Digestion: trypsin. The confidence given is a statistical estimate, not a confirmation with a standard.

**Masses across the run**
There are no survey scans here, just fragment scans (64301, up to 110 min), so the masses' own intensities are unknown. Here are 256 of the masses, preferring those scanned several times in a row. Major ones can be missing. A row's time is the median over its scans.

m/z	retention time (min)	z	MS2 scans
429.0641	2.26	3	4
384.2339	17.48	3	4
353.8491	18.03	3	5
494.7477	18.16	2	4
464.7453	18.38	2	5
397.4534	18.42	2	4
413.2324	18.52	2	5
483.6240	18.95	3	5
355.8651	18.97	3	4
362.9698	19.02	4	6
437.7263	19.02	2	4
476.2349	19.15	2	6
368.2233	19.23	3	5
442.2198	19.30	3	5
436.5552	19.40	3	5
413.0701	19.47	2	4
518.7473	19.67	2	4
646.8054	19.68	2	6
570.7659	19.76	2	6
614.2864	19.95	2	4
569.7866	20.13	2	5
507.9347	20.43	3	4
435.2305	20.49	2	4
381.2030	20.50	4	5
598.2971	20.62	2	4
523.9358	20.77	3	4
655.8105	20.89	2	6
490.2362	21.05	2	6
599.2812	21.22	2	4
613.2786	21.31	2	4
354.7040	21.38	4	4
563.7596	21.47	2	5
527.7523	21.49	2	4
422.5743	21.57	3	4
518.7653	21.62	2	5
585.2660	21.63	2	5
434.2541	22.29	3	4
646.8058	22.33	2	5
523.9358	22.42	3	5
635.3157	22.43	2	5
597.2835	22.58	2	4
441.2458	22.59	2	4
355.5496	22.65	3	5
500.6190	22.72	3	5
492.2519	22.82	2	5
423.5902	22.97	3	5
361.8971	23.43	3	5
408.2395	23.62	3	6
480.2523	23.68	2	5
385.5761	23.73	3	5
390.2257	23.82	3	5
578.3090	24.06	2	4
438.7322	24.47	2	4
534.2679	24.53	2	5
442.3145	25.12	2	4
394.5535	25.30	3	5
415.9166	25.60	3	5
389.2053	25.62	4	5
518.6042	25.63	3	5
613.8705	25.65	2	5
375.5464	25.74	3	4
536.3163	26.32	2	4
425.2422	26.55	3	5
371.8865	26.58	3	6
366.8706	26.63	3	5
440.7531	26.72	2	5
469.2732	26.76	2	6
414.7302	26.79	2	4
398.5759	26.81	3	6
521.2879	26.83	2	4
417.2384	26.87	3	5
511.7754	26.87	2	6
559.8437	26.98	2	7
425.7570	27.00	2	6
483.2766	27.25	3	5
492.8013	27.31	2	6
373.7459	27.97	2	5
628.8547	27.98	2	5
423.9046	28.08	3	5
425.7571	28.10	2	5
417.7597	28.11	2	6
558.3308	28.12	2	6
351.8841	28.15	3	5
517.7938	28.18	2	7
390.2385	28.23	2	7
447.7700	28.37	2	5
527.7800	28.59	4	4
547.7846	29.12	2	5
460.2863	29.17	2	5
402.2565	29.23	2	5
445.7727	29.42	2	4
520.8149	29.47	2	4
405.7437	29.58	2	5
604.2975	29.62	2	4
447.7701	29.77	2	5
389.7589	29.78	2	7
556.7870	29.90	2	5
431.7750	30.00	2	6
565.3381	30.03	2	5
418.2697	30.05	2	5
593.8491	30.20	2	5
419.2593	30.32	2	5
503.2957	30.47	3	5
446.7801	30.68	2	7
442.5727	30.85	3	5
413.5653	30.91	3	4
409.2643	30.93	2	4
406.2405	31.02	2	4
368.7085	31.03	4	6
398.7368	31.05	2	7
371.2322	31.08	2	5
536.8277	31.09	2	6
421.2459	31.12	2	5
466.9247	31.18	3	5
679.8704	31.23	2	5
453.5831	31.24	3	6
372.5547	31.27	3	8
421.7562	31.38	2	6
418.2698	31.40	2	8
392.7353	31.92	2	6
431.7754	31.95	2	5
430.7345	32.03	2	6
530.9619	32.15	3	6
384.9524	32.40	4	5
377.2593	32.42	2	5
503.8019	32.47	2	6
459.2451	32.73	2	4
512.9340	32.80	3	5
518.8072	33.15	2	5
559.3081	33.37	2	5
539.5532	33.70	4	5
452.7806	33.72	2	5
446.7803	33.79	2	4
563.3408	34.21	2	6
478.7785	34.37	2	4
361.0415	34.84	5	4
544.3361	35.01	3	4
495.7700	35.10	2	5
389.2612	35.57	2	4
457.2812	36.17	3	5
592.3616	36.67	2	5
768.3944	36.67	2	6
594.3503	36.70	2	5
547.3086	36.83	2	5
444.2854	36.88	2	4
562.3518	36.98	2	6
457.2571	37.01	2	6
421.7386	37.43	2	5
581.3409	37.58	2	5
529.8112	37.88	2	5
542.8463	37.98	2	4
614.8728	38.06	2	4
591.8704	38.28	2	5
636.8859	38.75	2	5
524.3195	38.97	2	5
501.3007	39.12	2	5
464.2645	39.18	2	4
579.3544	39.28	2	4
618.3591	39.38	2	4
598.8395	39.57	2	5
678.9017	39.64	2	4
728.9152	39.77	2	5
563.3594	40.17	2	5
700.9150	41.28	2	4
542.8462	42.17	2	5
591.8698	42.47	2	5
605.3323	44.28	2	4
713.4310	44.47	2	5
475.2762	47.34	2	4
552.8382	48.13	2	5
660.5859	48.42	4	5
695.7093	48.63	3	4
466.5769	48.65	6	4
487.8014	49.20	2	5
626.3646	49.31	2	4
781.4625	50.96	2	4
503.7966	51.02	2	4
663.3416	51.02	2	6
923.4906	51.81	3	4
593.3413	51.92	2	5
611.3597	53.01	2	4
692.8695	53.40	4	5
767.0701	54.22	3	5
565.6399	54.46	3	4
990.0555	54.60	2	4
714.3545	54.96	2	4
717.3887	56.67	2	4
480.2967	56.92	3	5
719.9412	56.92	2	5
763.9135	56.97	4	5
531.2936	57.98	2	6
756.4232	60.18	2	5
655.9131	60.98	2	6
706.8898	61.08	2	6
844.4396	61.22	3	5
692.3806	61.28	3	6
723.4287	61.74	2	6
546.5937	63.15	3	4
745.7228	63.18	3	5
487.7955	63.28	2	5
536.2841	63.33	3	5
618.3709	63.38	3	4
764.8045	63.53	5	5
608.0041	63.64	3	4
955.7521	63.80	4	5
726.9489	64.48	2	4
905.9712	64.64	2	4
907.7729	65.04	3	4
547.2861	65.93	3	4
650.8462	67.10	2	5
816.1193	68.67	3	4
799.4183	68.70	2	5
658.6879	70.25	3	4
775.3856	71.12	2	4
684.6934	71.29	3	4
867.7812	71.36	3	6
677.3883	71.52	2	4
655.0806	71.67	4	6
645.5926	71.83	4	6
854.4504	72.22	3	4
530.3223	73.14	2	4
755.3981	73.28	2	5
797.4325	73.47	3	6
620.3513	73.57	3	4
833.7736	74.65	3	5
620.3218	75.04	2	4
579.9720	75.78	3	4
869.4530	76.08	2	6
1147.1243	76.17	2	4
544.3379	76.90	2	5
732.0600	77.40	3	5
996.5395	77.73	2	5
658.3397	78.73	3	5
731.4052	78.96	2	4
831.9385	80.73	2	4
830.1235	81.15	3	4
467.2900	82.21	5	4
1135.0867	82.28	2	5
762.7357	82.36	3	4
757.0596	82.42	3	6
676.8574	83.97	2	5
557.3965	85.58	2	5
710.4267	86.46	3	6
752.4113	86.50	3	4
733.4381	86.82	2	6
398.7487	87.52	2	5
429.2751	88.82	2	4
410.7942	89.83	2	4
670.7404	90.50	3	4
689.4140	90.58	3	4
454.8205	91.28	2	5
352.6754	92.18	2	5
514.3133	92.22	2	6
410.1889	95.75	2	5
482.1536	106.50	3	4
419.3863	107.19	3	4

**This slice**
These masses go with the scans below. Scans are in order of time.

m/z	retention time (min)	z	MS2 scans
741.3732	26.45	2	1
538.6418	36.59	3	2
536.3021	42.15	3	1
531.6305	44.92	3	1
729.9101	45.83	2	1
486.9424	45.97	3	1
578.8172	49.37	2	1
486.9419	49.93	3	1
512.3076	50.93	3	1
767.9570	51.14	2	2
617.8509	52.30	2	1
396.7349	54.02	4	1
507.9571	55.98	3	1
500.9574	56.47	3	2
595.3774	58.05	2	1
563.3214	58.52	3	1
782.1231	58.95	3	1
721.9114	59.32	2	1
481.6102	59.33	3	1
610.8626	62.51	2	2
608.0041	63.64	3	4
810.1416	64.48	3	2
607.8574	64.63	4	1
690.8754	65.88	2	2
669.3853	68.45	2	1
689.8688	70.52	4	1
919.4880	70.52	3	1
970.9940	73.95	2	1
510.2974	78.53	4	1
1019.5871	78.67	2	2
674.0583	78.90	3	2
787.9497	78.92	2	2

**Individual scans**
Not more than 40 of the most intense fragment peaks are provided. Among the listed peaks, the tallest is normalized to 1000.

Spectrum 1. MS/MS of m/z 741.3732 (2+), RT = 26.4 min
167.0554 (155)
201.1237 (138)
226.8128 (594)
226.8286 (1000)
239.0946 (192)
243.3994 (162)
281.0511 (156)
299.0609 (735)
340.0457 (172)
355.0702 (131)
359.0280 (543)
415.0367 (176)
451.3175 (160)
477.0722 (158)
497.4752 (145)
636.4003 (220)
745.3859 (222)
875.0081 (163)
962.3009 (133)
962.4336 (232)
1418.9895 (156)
Sequence: unidentified

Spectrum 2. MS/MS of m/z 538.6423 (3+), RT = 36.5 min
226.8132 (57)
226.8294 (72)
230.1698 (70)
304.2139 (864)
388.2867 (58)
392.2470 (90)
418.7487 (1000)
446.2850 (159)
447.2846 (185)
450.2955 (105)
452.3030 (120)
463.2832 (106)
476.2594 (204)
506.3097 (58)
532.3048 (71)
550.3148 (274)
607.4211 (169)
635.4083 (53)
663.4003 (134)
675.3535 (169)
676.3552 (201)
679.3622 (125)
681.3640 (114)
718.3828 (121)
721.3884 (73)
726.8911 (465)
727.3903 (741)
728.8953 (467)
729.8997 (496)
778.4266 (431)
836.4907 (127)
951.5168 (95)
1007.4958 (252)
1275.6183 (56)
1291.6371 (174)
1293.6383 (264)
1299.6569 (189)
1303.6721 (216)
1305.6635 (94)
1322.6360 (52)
Sequence: (tmtpro)-SASLN(deam)GGDK(tmtpro)R [confident]
Assigned peaks: 418.75: y_5 2+, 304.21: y_2 2+, 778.43: b_5, 550.31: b_3, 1007.50: b_8, 476.26: y_6 2+, 607.42: y_2, 663.40: b_4, 836.49: y_5, 463.28: b_2, 951.52: y_6, 392.25: b_1, 532.30: b_3-H2O, 635.41: a_4

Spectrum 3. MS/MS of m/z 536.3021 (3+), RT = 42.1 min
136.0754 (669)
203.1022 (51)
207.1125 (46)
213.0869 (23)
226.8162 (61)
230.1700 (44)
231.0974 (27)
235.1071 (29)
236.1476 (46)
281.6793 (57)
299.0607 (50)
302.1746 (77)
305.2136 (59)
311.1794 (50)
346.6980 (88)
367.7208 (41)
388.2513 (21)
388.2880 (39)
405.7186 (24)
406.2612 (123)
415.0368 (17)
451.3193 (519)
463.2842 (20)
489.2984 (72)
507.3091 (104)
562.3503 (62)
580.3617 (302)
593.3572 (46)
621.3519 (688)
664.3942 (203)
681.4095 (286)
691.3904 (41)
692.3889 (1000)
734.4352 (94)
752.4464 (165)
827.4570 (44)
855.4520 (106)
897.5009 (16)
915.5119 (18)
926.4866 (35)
Sequence: (tmtpro)-TTNAYATEK(tmtpro) [confident]
Assigned peaks: 692.39: b_4, 621.35: b_3, 136.08: Imm-Y, 451.32: y_1, 580.36: y_2, 681.41: y_3, 664.39: a_4, 752.45: y_4, 406.26: b_1, 855.45: b_5, 507.31: b_2, 734.44: y_4-H2O, 489.30: b_2-H2O, 562.35: y_2-H2O, 305.21: cleaved tag, 281.68: y_2-H2O 2+, 203.10: int TE-CO, 207.11: int AY-CO, 593.36: a_3, 827.46: a_5, 367.72: y_4-H2O 2+, 926.49: b_6, 235.11: int AY, 231.10: int TE, 213.09: int TE-H2O, 915.51: y_5, 897.50: y_5-H2O

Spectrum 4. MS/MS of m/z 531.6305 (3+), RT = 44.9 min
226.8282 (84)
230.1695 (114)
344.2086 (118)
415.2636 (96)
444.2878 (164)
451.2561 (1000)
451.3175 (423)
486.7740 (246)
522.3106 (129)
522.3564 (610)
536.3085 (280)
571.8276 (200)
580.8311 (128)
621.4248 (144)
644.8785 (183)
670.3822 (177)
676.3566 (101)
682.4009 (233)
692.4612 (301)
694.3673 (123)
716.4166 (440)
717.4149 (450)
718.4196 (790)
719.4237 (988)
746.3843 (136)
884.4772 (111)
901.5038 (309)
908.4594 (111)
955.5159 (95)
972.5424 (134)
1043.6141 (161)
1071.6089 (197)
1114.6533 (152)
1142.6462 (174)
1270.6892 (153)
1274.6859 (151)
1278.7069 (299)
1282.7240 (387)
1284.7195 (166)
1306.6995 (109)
Sequence: (tmtpro)-SGTGSVDYAK(tmtpro) [fairly confident]
Assigned peaks: 522.36: y_2, 451.32: y_1, 522.31: a_3, 694.37: b_5, 908.46: b_7, 676.36: b_5-H2O

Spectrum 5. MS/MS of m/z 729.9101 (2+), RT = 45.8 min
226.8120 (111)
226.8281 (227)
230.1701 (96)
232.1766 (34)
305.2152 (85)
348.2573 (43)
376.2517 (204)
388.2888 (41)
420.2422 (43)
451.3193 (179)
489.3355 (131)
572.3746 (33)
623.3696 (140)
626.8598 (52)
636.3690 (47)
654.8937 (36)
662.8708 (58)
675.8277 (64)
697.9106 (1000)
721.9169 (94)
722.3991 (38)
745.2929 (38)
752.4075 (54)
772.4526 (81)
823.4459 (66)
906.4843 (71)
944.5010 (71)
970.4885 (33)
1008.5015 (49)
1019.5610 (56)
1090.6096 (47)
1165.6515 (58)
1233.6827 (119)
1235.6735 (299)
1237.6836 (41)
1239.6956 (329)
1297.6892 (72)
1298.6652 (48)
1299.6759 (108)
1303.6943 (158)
Sequence: (tmtpro)-ALM(ox)AEGDK(tmtpro) [confident]
Assigned peaks: 697.91: parent-CH4SO 2+, 376.25: b_1, 451.32: y_1, 623.37: y_3, 489.34: b_2, 305.22: cleaved tag, 772.45: b_5-CH4SO, 906.48: y_6-CH4SO, 944.50: b_7-CH4SO, 823.45: y_5, 752.41: y_4, 1008.50: b_7, 636.37: b_3, 348.26: a_1, 970.49: y_6, 572.37: b_3-CH4SO

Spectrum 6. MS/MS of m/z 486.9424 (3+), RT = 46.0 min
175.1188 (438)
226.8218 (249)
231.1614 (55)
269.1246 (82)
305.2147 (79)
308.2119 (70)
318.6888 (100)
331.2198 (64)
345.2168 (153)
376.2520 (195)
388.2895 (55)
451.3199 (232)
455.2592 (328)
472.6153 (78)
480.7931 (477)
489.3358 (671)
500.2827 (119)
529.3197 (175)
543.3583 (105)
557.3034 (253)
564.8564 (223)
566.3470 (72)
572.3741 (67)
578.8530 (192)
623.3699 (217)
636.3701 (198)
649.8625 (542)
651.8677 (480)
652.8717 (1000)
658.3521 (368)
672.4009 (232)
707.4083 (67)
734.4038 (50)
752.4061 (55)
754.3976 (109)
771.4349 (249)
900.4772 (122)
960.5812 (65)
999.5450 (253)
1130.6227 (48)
The same neutral mass as scan 5, at another charge and at about the same time. The peaks in common include that scan's b_1, b_2, b_3, y_1, y_3 and y_4.
Sequence: (tmtpro)-ALM(ox)AEGDK(tmtpro) [confident]
Assigned peaks: 489.34: b_2, 451.32: y_1, 623.37: y_3, 636.37: b_3, 376.25: b_1, 305.21: cleaved tag, 566.35: y_2, 707.41: b_4, 572.37: b_3-CH4SO, 752.41: y_4, 734.40: y_4-H2O
Probably mixed in: (tmtpro)-RVEITGPVER (3+), giving 175.12: y_1, 500.28: y_4, 557.30: y_5, 658.35: y_6, 771.43: y_7, 900.48: y_8, 960.58: b_6, 999.55: y_9

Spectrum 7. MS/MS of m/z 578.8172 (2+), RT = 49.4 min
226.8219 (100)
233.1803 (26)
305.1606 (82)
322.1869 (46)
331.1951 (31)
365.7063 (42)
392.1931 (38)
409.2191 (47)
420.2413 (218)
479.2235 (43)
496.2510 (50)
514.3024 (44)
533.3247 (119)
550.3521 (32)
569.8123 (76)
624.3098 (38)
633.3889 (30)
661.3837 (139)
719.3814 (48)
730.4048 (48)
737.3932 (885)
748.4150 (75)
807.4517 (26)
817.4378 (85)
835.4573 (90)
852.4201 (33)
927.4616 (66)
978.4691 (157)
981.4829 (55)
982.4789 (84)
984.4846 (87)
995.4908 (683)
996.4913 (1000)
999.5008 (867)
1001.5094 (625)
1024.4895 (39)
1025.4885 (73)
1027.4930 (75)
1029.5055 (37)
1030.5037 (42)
Sequence: (tmtpro)-DLQSSFR [confident]
Assigned peaks: 737.39: y_6, 420.24: b_1, 661.38: b_3, 533.32: b_2, 817.44: b_5-H2O, 305.16: y_2-NH3, 569.81: parent-H2O 2+, 748.42: b_4, 496.25: y_4, 719.38: y_6-H2O, 730.40: b_4-H2O, 409.22: y_3, 322.19: y_2, 479.22: y_4-NH3, 624.31: y_5, 392.19: y_3-NH3, 633.39: a_3

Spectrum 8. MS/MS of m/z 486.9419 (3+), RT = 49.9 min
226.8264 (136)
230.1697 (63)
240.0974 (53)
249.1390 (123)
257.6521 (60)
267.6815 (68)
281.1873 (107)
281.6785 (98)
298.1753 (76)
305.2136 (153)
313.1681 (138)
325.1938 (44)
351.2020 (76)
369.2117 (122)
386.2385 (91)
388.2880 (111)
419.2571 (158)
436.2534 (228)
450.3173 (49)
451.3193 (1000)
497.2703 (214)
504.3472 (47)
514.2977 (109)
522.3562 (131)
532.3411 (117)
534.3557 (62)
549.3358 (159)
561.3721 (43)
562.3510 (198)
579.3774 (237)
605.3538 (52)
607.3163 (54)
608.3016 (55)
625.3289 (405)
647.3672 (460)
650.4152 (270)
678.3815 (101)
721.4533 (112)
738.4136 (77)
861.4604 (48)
Sequence: (tmtpro)-GGIDVDM(ox)K(tmtpro) [fairly confident]; else (tmtpro)-MIESGDAK(tmtpro) [doubtful]
The fragments do not clearly separate these candidates.
Assigned peaks (best match): 451.32: y_1, 647.37: b_4, 419.26: b_2, 305.21: cleaved tag, 532.34: b_3, 534.36: y_2-CH4SO, 861.46: b_6, 504.35: a_3

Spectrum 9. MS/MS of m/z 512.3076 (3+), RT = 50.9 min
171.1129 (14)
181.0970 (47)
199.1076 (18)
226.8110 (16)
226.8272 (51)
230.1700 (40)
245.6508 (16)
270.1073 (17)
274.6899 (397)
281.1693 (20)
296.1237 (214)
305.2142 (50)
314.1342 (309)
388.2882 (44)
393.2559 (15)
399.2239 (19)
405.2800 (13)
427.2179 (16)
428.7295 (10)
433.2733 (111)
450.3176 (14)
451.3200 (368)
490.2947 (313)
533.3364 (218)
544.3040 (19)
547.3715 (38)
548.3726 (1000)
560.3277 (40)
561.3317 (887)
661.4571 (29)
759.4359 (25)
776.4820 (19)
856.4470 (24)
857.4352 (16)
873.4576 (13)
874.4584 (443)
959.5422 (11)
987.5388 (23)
Sequence: (tmtpro)-QGAPTDLPK(tmtpro) [confident]
Assigned peaks: 548.37: y_2, 561.33: b_3, 874.46: b_6, 274.69: y_2 2+, 451.32: y_1, 490.29: b_2, 314.13: int PTD, 533.34: a_3, 296.12: int PTD-H2O, 433.27: b_1, 305.21: cleaved tag, 181.10: int PT-H2O, 661.46: y_3, 759.44: b_5, 856.45: b_6-H2O, 987.54: b_7, 776.48: y_4, 544.30: b_3-NH3, 199.11: int PT, 857.44: b_6-NH3, 427.22: int PTDL, 171.11: int PT-CO, 405.28: a_1, 959.54: a_7

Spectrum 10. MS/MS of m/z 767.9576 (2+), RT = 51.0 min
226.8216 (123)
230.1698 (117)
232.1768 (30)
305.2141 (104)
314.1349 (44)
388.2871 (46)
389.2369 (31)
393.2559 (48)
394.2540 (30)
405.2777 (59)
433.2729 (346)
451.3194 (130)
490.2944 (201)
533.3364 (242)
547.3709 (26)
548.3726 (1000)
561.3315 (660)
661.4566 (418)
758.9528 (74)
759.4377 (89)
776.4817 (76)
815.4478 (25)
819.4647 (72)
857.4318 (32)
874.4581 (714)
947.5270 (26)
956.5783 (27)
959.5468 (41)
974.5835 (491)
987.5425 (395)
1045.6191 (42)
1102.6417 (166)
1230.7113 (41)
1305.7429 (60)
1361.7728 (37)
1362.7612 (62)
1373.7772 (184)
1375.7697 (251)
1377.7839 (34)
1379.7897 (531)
The same neutral mass as scan 9, in a different charge state and at about the same time. Shared peaks include that scan's b_3, b_5, b_6, b_7, y_1, y_2, y_3 and y_4.
Sequence: (tmtpro)-QGAPTDLPK(tmtpro) [confident]
Assigned peaks: 548.37: y_2, 874.46: b_6, 561.33: b_3, 974.58: y_6, 661.46: y_3, 987.54: b_7, 433.27: b_1, 533.34: a_3, 490.29: b_2, 1102.64: y_8, 451.32: y_1, 305.21: cleaved tag, 759.44: b_5, 776.48: y_4, 758.95: parent-H2O 2+, 405.28: a_1, 314.13: int PTD, 1045.62: y_7, 959.55: a_7, 857.43: b_6-NH3, 956.58: y_6-H2O

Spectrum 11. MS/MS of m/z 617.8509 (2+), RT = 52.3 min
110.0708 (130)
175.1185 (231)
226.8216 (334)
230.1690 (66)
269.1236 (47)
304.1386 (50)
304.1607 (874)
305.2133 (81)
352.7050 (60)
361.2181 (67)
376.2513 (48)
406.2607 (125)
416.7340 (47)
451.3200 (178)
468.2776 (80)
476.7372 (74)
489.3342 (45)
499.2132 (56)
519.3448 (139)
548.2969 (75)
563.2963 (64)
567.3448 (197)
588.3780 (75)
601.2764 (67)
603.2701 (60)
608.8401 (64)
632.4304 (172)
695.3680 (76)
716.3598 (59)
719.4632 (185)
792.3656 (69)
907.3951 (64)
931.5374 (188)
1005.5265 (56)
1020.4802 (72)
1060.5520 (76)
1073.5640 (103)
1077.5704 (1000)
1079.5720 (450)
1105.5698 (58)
Sequence: (tmtpro)-TLLSPDER [confident]
Assigned peaks: 304.16: y_2, 175.12: y_1, 931.54: b_6, 719.46: b_4, 632.43: b_3, 519.34: b_2, 406.26: b_1, 305.21: cleaved tag, 608.84: parent-H2O 2+, 603.27: y_5, 716.36: y_6, 499.21: y_4-NH3

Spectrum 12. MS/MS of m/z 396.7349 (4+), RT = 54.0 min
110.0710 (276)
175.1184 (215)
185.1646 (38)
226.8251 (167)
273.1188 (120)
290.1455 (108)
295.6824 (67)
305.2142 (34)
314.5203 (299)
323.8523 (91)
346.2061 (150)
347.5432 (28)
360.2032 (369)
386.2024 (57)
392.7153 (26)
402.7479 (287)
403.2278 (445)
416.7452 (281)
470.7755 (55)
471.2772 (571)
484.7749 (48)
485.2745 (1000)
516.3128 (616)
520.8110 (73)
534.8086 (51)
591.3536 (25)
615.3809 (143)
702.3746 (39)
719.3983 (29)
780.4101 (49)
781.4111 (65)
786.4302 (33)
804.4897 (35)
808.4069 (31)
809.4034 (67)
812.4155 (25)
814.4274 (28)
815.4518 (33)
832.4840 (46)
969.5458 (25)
Sequence: (tmtpro)-EREIHVLLDR [leaning]; else (tmtpro)-EREIHVILDR [doubtful]
The I/L forms fit the peaks equally well.
Assigned peaks (best match): 485.27: b_5 2+, 516.31: y_4, 403.23: y_3, 360.20: b_3 2+, 416.75: b_4 2+, 110.07: Imm-H, 175.12: y_1, 615.38: y_5, 273.12: y_2-NH3, 290.15: y_2, 323.85: b_5 3+, 295.68: b_2 2+, 386.20: y_3-NH3, 534.81: b_6 2+, 832.48: b_4, 702.37: b_3-NH3, 804.49: a_4, 305.21: cleaved tag, 815.45: b_4-NH3, 719.40: b_3, 969.55: b_5, 591.35: b_7 2+

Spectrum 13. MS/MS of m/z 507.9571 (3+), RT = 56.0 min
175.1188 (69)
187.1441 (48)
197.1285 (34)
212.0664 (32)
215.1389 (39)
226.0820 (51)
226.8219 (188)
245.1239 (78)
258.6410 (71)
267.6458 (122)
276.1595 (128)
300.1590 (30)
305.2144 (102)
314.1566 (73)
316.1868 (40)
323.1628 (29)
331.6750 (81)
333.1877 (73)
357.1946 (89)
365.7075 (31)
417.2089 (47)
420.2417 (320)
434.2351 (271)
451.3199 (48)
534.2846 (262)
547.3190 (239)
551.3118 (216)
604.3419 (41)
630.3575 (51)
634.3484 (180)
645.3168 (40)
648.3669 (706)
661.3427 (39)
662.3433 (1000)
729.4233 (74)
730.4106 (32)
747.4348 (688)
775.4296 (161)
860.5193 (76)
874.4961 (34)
Sequence: (tmtpro)-DNQIVTLTASR [confident]
Assigned peaks: 662.34: b_3, 648.37: y_6, 747.43: y_7, 420.24: b_1, 434.24: y_4, 534.28: b_2, 547.32: y_5, 634.35: a_3, 775.43: b_4, 305.21: cleaved tag, 245.12: y_2-NH3, 860.52: y_8, 729.42: y_7-H2O, 333.19: y_3, 175.12: y_1, 630.36: y_6-H2O, 187.14: int TL-CO, 417.21: y_4-NH3, 316.19: int TLT, 645.32: b_3-NH3, 215.14: int TL, 874.50: b_5, 197.13: int TL-H2O, 730.41: y_7-NH3, 365.71: y_7-NH3 2+

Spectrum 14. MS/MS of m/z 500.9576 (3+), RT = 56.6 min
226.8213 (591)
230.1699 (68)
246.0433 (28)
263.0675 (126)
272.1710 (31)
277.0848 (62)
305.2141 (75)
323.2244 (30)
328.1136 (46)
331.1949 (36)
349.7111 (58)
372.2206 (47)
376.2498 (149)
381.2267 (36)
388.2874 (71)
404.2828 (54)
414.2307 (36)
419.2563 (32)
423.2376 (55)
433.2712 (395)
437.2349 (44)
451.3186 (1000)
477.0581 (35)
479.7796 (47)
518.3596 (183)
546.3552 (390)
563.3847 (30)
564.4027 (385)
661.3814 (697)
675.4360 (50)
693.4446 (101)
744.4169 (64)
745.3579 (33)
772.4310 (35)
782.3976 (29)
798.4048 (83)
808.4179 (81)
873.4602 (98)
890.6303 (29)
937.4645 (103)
Sequence: (tmtpro)-AGIDM(ox)ELK(tmtpro) [confident]
Assigned peaks: 451.32: y_1, 661.38: b_4, 433.27: b_2, 546.36: b_3, 564.40: y_2, 518.36: a_3, 376.25: b_1, 263.07: int DM(ox), 937.46: b_6, 693.44: y_3, 873.46: b_6-CH4SO, 808.42: b_5, 305.21: cleaved tag, 744.42: b_5-CH4SO, 277.08: int M(ox)E, 675.44: y_3-H2O

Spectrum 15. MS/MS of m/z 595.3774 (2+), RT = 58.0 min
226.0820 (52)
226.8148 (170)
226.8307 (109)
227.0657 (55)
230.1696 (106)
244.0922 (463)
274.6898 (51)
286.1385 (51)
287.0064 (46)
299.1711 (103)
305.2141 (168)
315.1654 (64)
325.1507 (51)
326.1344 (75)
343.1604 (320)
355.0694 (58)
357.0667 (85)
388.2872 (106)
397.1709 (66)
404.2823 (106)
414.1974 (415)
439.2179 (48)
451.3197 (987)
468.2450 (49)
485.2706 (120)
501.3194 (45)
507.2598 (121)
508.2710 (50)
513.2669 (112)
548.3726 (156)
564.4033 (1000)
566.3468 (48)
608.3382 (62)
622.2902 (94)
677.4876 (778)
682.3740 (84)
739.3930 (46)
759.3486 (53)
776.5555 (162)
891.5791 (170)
Sequence: AVQDVILK(tmtpro) [confident]
Assigned peaks: 564.40: y_2, 451.32: y_1, 677.49: y_3, 244.09: int QD, 414.20: b_4, 343.16: int VQD, 891.58: y_5, 305.21: cleaved tag, 776.56: y_4, 485.27: a_5, 513.27: b_5, 299.17: b_3, 397.17: b_4-NH3, 608.34: b_6-H2O, 501.32: y_6-H2O 2+

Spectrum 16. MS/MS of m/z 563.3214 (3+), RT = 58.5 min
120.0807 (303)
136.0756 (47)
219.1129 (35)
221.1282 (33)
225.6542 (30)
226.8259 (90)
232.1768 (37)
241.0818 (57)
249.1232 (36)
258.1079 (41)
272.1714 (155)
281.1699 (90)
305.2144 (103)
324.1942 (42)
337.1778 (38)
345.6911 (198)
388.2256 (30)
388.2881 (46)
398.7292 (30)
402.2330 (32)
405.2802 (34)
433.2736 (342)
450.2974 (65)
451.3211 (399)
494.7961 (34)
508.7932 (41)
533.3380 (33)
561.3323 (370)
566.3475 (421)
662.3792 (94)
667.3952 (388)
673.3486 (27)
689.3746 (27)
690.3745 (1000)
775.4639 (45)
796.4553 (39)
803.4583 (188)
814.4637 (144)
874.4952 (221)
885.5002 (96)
Sequence: (tmtpro)-QQEIAFTDK(tmtpro) [confident]
Assigned peaks: 690.37: b_3, 566.35: y_2, 451.32: y_1, 667.40: y_3, 561.33: b_2, 433.27: b_1, 120.08: Imm-F, 874.50: b_5, 803.46: b_4, 814.46: y_4, 305.21: cleaved tag, 885.50: y_5, 662.38: a_3, 775.46: a_4, 258.11: int QE, 796.46: y_4-H2O, 249.12: int FT, 219.11: int AF, 405.28: a_1, 533.34: a_2, 221.13: int FT-CO, 398.73: y_4-H2O 2+, 673.35: b_3-NH3

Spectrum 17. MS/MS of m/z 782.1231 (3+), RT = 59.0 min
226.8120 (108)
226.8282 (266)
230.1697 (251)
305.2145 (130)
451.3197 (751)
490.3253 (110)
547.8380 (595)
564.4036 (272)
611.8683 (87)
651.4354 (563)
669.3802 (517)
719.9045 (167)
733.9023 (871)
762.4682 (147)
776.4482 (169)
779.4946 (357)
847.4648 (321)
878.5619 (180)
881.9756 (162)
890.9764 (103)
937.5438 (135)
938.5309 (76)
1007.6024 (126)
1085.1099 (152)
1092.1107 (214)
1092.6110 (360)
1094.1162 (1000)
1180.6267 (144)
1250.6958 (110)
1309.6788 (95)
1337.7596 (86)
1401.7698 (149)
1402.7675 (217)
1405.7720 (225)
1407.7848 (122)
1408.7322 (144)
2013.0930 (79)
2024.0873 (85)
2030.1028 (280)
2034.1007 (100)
Sequence: (tmtpro)-K(tmtpro)ELDQDEVQSLK(tmtpro) [confident]
Assigned peaks: 733.90: b_7 2+, 451.32: y_1, 547.84: b_4 2+, 651.44: y_3, 669.38: b_6 2+, 779.49: y_4, 847.46: b_9 2+, 564.40: y_2, 878.56: y_5, 776.45: parent-NH3 3+, 881.98: b_10-H2O 2+, 762.47: y_4-NH3, 305.21: cleaved tag, 1007.60: y_6, 1250.70: y_8, 490.33: b_3 2+, 890.98: b_10 2+, 611.87: b_5 2+, 1337.76: b_6

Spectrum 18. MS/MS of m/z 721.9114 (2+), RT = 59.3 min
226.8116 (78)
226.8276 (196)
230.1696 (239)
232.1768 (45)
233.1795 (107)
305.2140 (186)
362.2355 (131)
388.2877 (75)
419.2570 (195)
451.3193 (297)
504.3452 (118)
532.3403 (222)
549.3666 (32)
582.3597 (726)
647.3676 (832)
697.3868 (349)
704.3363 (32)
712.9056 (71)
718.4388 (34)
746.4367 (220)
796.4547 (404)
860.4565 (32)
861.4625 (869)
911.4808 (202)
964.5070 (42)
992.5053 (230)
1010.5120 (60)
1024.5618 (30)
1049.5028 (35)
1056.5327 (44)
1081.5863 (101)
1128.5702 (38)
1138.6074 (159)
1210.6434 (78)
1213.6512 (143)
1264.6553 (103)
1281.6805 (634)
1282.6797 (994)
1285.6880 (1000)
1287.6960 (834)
Compared with scan 8, this peptide measures about 16.00 Da lighter. Shared peaks include scan 8's b_2, b_3, b_4, b_6 and y_1.
Sequence: (tmtpro)-GGIDVDMK(tmtpro) [confident]
Assigned peaks: 861.46: b_6, 647.37: b_4, 582.36: y_2, 796.45: y_4, 697.39: y_3, 451.32: y_1, 992.51: b_7, 532.34: b_3, 746.44: b_5, 911.48: y_5, 419.26: b_2, 305.21: cleaved tag, 362.24: b_1, 504.35: a_3, 1081.59: y_7, 712.91: parent-H2O 2+, 964.51: a_7, 718.44: a_5, 1024.56: y_6

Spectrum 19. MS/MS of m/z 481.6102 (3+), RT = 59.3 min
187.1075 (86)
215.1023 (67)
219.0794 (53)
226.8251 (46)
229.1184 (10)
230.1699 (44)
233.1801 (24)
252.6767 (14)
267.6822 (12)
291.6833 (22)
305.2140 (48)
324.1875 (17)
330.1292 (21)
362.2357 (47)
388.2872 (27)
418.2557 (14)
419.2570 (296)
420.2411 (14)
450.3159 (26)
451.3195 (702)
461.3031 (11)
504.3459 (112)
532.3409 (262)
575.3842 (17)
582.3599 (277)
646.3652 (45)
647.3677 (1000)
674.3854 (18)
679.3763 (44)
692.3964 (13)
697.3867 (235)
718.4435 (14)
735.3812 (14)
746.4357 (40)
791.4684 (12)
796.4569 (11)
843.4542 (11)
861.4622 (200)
The same neutral mass as scan 18, at another charge and at about the same time. The peaks in common include scan 18's b_3, b_4, b_5, b_6, y_1, y_2, y_3 and y_4.
Sequence: (tmtpro)-GGIDVDMK(tmtpro) [confident]
Assigned peaks: 647.37: b_4, 451.32: y_1, 419.26: b_2, 582.36: y_2, 532.34: b_3, 697.39: y_3, 861.46: b_6, 504.35: a_3, 187.11: int DV-CO, 215.10: int DV, 305.21: cleaved tag, 362.24: b_1, 679.38: y_3-H2O, 746.44: b_5, 291.68: y_2 2+, 330.13: int DVD, 718.44: a_5, 796.46: y_4, 843.45: b_6-H2O, 229.12: int ID

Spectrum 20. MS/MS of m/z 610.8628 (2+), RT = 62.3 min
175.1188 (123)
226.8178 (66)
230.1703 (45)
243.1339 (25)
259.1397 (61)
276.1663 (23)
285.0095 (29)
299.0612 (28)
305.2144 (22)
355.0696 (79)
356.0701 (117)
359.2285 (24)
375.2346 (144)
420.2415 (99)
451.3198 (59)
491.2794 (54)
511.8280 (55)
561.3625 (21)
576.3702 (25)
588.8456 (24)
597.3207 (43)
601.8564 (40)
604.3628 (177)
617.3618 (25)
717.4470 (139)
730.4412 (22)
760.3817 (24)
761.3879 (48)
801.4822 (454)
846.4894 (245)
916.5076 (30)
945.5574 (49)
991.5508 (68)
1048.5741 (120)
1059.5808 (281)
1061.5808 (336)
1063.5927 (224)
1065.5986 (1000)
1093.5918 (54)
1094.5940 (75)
Sequence: (tmtpro)-DALLEVTR [confident]
Assigned peaks: 801.48: y_7, 846.49: b_5, 604.36: b_3, 375.23: y_3, 717.45: b_4, 175.12: y_1, 420.24: b_1, 259.14: y_2-NH3, 491.28: b_2, 945.56: b_6, 601.86: parent-H2O 2+, 576.37: a_3, 617.36: y_5, 276.17: y_2, 305.21: cleaved tag, 730.44: y_6

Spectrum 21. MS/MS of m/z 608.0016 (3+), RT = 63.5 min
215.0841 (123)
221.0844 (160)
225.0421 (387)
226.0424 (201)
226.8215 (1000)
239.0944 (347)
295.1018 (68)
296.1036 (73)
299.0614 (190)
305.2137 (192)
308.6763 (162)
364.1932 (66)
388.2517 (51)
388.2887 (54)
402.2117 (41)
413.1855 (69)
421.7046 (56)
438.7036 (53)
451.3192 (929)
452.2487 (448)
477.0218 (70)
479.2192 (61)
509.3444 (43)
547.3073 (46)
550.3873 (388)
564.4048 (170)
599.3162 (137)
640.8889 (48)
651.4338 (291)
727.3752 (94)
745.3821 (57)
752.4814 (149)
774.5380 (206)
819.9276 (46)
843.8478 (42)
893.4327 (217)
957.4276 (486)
Sequence: (tmtpro)-M(ox)FQDDITTVK(tmtpro) [confident]
Assigned peaks: 451.32: y_1, 957.43: b_5, 452.25: b_1, 550.39: y_2, 651.43: y_3, 893.43: b_5-CH4SO, 305.21: cleaved tag, 752.48: y_4, 599.32: b_2, 727.38: b_3

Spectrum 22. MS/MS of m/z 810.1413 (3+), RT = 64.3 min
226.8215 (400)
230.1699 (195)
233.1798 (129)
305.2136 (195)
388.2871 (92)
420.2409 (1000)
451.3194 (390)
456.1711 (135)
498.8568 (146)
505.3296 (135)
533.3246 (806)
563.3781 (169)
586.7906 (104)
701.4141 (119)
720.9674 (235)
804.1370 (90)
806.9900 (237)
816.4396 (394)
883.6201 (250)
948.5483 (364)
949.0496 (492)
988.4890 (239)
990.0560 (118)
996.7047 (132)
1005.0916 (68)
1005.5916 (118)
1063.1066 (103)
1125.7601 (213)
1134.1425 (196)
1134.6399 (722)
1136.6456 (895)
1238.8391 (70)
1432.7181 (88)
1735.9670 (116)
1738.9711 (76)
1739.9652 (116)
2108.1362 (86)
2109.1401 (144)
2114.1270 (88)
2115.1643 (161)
Sequence: (tmtpro)-DIPADGDTTIEIK(tmtpro)K(tmtpro) [confident]
Assigned peaks: 420.24: b_1, 533.32: b_2, 949.05: y_12 2+ iso1, 816.44: b_5, 451.32: y_1, 948.55: y_12 2+, 883.62: y_2, 988.49: b_7, 806.99: y_9 2+, 720.97: y_7 2+, 305.21: cleaved tag, 563.38: y_4 2+, 498.86: y_3 2+, 505.33: a_2, 456.17: int PADGD, 996.70: y_3, 701.41: b_4, 1005.59: y_13 2+ iso1, 804.14: parent-H2O 3+, 1432.72: b_11, 1238.84: y_5, 1005.09: y_13 2+

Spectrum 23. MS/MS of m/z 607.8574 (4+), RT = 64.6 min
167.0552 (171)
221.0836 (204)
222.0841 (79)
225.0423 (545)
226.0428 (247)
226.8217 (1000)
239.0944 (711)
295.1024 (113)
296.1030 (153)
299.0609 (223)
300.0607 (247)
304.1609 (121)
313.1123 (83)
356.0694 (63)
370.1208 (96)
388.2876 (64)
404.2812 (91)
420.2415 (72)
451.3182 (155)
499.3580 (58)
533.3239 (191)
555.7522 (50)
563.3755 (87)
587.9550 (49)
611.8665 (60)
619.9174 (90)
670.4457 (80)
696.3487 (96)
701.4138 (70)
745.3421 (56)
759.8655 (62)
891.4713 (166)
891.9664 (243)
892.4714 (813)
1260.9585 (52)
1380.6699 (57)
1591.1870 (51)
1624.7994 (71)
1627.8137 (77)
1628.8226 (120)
The same neutral mass as scan 22, in a different charge state and at about the same time. Shared peaks include that scan's b_1, b_2, b_4, y_1 and y_4 2+.
Sequence: (tmtpro)-DIPADGDTTIEIK(tmtpro)K(tmtpro) [fairly confident]
Assigned peaks: 533.32: b_2, 451.32: y_1, 619.92: y_5 2+, 563.38: y_4 2+, 670.45: y_6 2+, 420.24: b_1, 701.41: b_4

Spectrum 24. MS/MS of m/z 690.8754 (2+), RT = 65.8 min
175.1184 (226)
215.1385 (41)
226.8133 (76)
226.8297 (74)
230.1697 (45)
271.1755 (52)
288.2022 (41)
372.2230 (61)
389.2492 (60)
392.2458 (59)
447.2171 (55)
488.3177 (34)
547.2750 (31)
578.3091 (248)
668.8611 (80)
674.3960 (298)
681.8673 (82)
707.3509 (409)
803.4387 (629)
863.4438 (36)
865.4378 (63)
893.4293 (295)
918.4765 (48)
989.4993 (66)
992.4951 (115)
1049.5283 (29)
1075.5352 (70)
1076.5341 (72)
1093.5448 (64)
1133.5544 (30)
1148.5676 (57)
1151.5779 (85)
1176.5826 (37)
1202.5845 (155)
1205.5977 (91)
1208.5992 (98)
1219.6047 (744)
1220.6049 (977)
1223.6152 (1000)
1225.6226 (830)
Sequence: (tmtpro)-SADEWVTLR [confident]
Assigned peaks: 803.44: y_6, 707.35: b_4, 674.40: y_5, 893.43: b_5, 578.31: b_3, 175.12: y_1, 992.50: b_6, 681.87: parent-H2O 2+, 1076.53: b_7-H2O iso1, 1075.54: b_7-H2O, 989.50: y_8, 1093.54: b_7, 865.44: a_5, 372.22: y_3-NH3, 389.25: y_3, 392.25: b_1, 271.18: y_2-NH3, 288.20: y_2, 488.32: y_4

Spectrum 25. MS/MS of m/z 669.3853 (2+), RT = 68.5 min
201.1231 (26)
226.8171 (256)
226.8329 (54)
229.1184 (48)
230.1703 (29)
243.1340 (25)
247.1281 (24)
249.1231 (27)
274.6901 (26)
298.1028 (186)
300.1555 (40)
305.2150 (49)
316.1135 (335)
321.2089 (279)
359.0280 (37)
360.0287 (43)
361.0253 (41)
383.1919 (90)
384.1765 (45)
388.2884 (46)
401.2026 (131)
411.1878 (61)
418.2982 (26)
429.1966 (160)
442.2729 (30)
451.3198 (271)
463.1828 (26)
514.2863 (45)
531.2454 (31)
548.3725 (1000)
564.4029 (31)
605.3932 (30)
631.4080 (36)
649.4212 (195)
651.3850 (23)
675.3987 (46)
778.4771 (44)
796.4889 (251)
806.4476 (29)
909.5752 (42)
Sequence: EADLIFTPK(tmtpro) [confident]
Assigned peaks: 548.37: y_2, 316.11: b_3, 451.32: y_1, 796.49: y_4, 649.42: y_3, 298.10: b_3-H2O, 429.20: b_4, 401.20: a_4, 411.19: b_4-H2O, 305.22: cleaved tag, 229.12: int DL, 778.48: y_4-H2O, 909.58: y_5, 300.16: int ADL, 631.41: y_3-H2O, 249.12: int FT, 201.12: int DL-CO

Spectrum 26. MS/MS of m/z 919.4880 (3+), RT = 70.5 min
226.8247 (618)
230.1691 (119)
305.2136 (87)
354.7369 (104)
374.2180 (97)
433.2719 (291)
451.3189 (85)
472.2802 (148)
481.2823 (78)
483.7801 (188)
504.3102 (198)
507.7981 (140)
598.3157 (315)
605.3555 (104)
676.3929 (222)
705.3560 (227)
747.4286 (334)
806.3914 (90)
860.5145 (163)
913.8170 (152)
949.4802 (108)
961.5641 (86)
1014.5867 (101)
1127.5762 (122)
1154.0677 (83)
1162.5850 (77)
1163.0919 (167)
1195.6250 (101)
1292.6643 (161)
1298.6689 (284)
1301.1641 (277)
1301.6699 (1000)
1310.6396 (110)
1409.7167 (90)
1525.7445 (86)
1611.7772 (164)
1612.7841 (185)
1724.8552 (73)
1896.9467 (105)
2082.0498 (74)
Sequence: (tmtpro)-QATAALTALSDVDNDEETRK(tmtpro) [confident]
Assigned peaks: 747.43: b_5, 598.32: y_7 2+, 433.27: b_1, 705.36: y_9 2+, 676.39: b_4, 504.31: b_2, 483.78: y_5 2+, 1612.78: y_11 iso1, 1163.09: y_19 2+ iso1, 1611.78: y_11, 860.51: b_6, 913.82: parent-NH3 3+, 1310.64: y_8, 1896.95: y_14, 605.36: b_3, 354.74: y_3 2+, 1014.59: b_8-H2O, 1195.63: y_7, 806.39: y_11 2+, 1409.72: y_9, 305.21: cleaved tag, 961.56: b_7, 451.32: y_1, 1162.59: y_19 2+, 1724.86: y_12

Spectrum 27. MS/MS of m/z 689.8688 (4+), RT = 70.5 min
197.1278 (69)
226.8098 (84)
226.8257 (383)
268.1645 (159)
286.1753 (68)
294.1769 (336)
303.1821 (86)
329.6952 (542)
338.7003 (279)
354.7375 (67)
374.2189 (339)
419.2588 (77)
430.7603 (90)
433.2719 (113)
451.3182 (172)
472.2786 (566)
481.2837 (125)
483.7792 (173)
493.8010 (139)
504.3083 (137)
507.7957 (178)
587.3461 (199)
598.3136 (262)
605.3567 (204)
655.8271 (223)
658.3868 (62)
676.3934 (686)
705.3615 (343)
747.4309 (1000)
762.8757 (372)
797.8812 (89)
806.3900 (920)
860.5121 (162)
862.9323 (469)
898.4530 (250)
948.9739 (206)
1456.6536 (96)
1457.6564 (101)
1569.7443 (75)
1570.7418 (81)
The same neutral mass as scan 26, at another charge and at about the same time. The peaks in common include scan 26's b_5, b_6, y_1, y_3 2+, y_5 2+, y_7 2+, y_9 2+ and y_11 2+.
Sequence: (tmtpro)-QATAALTALSDVDNDEETRK(tmtpro) [confident]
Assigned peaks: 747.43: b_5, 806.39: y_11 2+, 676.39: b_4, 862.93: y_12 2+, 762.88: y_10 2+, 705.36: y_9 2+, 598.31: y_7 2+, 898.45: y_13 2+, 655.83: y_8 2+, 948.97: y_14 2+, 605.36: b_3, 587.35: b_3-H2O, 483.78: y_5 2+, 451.32: y_1, 860.51: b_6, 268.16: int ALT-H2O, 504.31: b_2, 433.27: b_1, 797.88: y_11-NH3 2+, 419.26: y_4 2+, 286.18: int ALT, 354.74: y_3 2+, 658.39: b_4-H2O

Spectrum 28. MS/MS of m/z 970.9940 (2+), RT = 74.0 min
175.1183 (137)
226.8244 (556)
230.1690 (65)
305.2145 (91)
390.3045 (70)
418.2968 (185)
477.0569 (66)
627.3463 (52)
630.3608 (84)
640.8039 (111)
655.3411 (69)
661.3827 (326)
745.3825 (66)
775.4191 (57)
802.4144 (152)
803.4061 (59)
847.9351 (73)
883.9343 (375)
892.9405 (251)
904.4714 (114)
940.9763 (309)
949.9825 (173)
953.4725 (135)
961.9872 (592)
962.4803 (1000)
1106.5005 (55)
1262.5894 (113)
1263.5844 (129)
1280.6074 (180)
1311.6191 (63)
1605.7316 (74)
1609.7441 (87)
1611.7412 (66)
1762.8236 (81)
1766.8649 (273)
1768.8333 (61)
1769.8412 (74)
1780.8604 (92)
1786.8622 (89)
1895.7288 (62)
Sequence: (tmtpro)-LQDNEFMEALRDR [confident]
Assigned peaks: 962.48: parent-NH3 2+, 961.99: parent-H2O 2+, 883.93: b_12 2+, 661.38: b_3, 1766.86: b_12, 418.30: b_1, 1280.61: y_10, 175.12: y_1, 1263.58: y_10-NH3, 904.47: b_5, 1262.59: y_10-H2O, 640.80: y_10 2+, 305.21: cleaved tag, 630.36: y_5, 390.30: a_1, 1311.62: b_8, 775.42: b_4

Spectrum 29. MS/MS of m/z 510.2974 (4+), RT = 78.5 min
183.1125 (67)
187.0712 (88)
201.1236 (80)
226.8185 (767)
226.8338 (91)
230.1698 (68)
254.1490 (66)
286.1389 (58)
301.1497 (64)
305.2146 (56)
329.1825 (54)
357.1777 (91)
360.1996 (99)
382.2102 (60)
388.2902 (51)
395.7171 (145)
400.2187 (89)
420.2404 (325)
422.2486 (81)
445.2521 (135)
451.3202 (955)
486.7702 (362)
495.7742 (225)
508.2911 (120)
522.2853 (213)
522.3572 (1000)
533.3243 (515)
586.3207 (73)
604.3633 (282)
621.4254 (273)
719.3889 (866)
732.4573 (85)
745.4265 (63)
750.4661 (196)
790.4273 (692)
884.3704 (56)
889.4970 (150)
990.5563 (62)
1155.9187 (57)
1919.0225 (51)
Sequence: (tmtpro)-DIADAVTAAGVEVAK(tmtpro) [confident]
Assigned peaks: 522.36: y_2, 451.32: y_1, 719.39: b_4, 790.43: b_5, 533.32: b_2, 420.24: b_1, 604.36: b_3, 621.43: y_3, 750.47: y_4, 889.50: b_6, 357.18: int ADAV, 187.07: int AD, 732.46: y_4-H2O, 201.12: int VT, 183.11: int VT-H2O, 301.15: int TAAG, 286.14: int DAV, 305.21: cleaved tag

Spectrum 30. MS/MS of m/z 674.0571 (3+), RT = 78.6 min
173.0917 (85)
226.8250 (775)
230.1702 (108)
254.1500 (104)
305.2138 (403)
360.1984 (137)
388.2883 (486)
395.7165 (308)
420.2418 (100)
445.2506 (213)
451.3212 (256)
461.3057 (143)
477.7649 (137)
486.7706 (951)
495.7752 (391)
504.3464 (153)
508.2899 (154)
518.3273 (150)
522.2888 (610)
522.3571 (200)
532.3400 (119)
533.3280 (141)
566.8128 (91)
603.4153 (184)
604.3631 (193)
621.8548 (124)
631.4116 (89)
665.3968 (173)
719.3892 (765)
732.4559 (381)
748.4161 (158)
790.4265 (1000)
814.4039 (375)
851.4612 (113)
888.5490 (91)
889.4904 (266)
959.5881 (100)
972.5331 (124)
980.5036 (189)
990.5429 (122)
Sequence: (tmtpro)-DIADAVTAAGVE(-h2o)VAK(tmtpro) [doubtful]
Assigned peaks: 790.43: b_5, 719.39: b_4, 305.21: cleaved tag, 732.46: y_4, 889.49: b_6, 451.32: y_1, 522.36: y_2, 604.36: b_3, 603.42: y_3-H2O, 504.35: y_2-H2O, 533.33: b_2, 972.53: b_7-H2O, 990.54: b_7, 959.59: y_7, 420.24: b_1, 888.55: y_6

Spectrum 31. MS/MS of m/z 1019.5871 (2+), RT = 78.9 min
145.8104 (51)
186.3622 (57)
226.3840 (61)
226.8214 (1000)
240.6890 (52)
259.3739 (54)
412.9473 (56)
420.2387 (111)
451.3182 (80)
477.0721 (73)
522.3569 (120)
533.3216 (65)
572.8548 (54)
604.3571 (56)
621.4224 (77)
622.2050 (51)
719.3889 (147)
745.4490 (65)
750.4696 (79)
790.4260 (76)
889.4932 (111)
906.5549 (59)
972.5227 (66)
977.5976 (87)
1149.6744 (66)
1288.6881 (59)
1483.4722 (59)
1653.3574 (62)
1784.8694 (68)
Same neutral mass as scan 29, at another charge and at about the same time. Recurring here: that scan's b_3, b_4, b_5, b_6, y_1, y_2, y_3 and y_4.
Sequence: (tmtpro)-DIADAVTAAGVEVAK(tmtpro) [confident]
Assigned peaks: 719.39: b_4, 522.36: y_2, 889.49: b_6, 420.24: b_1, 977.60: y_7, 451.32: y_1, 750.47: y_4, 621.42: y_3, 790.43: b_5, 972.52: b_7-H2O, 1149.67: y_9, 533.32: b_2, 906.55: y_6, 1288.69: b_11, 604.36: b_3

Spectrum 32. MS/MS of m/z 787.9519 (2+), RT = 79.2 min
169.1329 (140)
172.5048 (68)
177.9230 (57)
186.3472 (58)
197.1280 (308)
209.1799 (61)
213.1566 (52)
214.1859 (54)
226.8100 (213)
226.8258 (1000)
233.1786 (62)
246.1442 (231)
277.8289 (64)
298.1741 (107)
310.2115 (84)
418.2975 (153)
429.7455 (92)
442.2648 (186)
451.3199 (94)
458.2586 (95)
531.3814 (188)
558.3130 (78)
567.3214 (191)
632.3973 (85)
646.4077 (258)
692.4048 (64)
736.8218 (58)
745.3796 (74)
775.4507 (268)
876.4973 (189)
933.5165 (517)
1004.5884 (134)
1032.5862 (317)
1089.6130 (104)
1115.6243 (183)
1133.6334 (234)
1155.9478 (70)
Sequence: (tmtpro)-LIDETGVTPVIN [confident]
Assigned peaks: 933.52: b_6, 1032.59: b_7, 197.13: int PV, 775.45: b_4, 646.41: b_3, 1133.63: b_8, 246.14: y_2, 876.50: b_5, 531.38: b_2, 442.26: y_4, 1115.62: b_8-H2O, 418.30: b_1, 169.13: int PV-CO, 1004.59: a_7, 298.17: int VTP, 310.21: int PVI

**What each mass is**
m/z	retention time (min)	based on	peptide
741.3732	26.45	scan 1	no label
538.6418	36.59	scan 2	(tmtpro)-SASLN(deam)GGDK(tmtpro)R
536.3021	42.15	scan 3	(tmtpro)-TTNAYATEK(tmtpro)
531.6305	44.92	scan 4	(tmtpro)-SGTGSVDYAK(tmtpro)
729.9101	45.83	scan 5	(tmtpro)-ALM(ox)AEGDK(tmtpro)
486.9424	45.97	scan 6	(tmtpro)-ALM(ox)AEGDK(tmtpro)
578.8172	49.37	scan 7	(tmtpro)-DLQSSFR
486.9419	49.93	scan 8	(tmtpro)-GGIDVDM(ox)K(tmtpro)
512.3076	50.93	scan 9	(tmtpro)-QGAPTDLPK(tmtpro)
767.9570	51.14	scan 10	(tmtpro)-QGAPTDLPK(tmtpro)
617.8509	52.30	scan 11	(tmtpro)-TLLSPDER
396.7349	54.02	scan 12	(tmtpro)-EREIHVLLDR (I or L uncertain)
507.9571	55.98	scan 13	(tmtpro)-DNQIVTLTASR
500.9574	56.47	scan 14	(tmtpro)-AGIDM(ox)ELK(tmtpro)
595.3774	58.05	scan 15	AVQDVILK(tmtpro)
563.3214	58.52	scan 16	(tmtpro)-QQEIAFTDK(tmtpro)
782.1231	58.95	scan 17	(tmtpro)-K(tmtpro)ELDQDEVQSLK(tmtpro)
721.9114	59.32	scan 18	(tmtpro)-GGIDVDMK(tmtpro)
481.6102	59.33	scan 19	(tmtpro)-GGIDVDMK(tmtpro)
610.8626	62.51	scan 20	(tmtpro)-DALLEVTR
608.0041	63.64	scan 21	(tmtpro)-M(ox)FQDDITTVK(tmtpro)
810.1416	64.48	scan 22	(tmtpro)-DIPADGDTTIEIK(tmtpro)K(tmtpro)
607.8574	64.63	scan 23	(tmtpro)-DIPADGDTTIEIK(tmtpro)K(tmtpro)
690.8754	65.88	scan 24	(tmtpro)-SADEWVTLR
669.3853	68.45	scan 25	EADLIFTPK(tmtpro)
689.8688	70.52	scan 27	(tmtpro)-QATAALTALSDVDNDEETRK(tmtpro)
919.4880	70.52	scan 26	(tmtpro)-QATAALTALSDVDNDEETRK(tmtpro)
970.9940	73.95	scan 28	(tmtpro)-LQDNEFMEALRDR
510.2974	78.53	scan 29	(tmtpro)-DIADAVTAAGVEVAK(tmtpro)
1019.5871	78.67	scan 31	(tmtpro)-DIADAVTAAGVEVAK(tmtpro)
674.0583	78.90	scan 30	(tmtpro)-DIADAVTAAGVE(-h2o)VAK(tmtpro) (only a guess)
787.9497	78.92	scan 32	(tmtpro)-LIDETGVTPVIN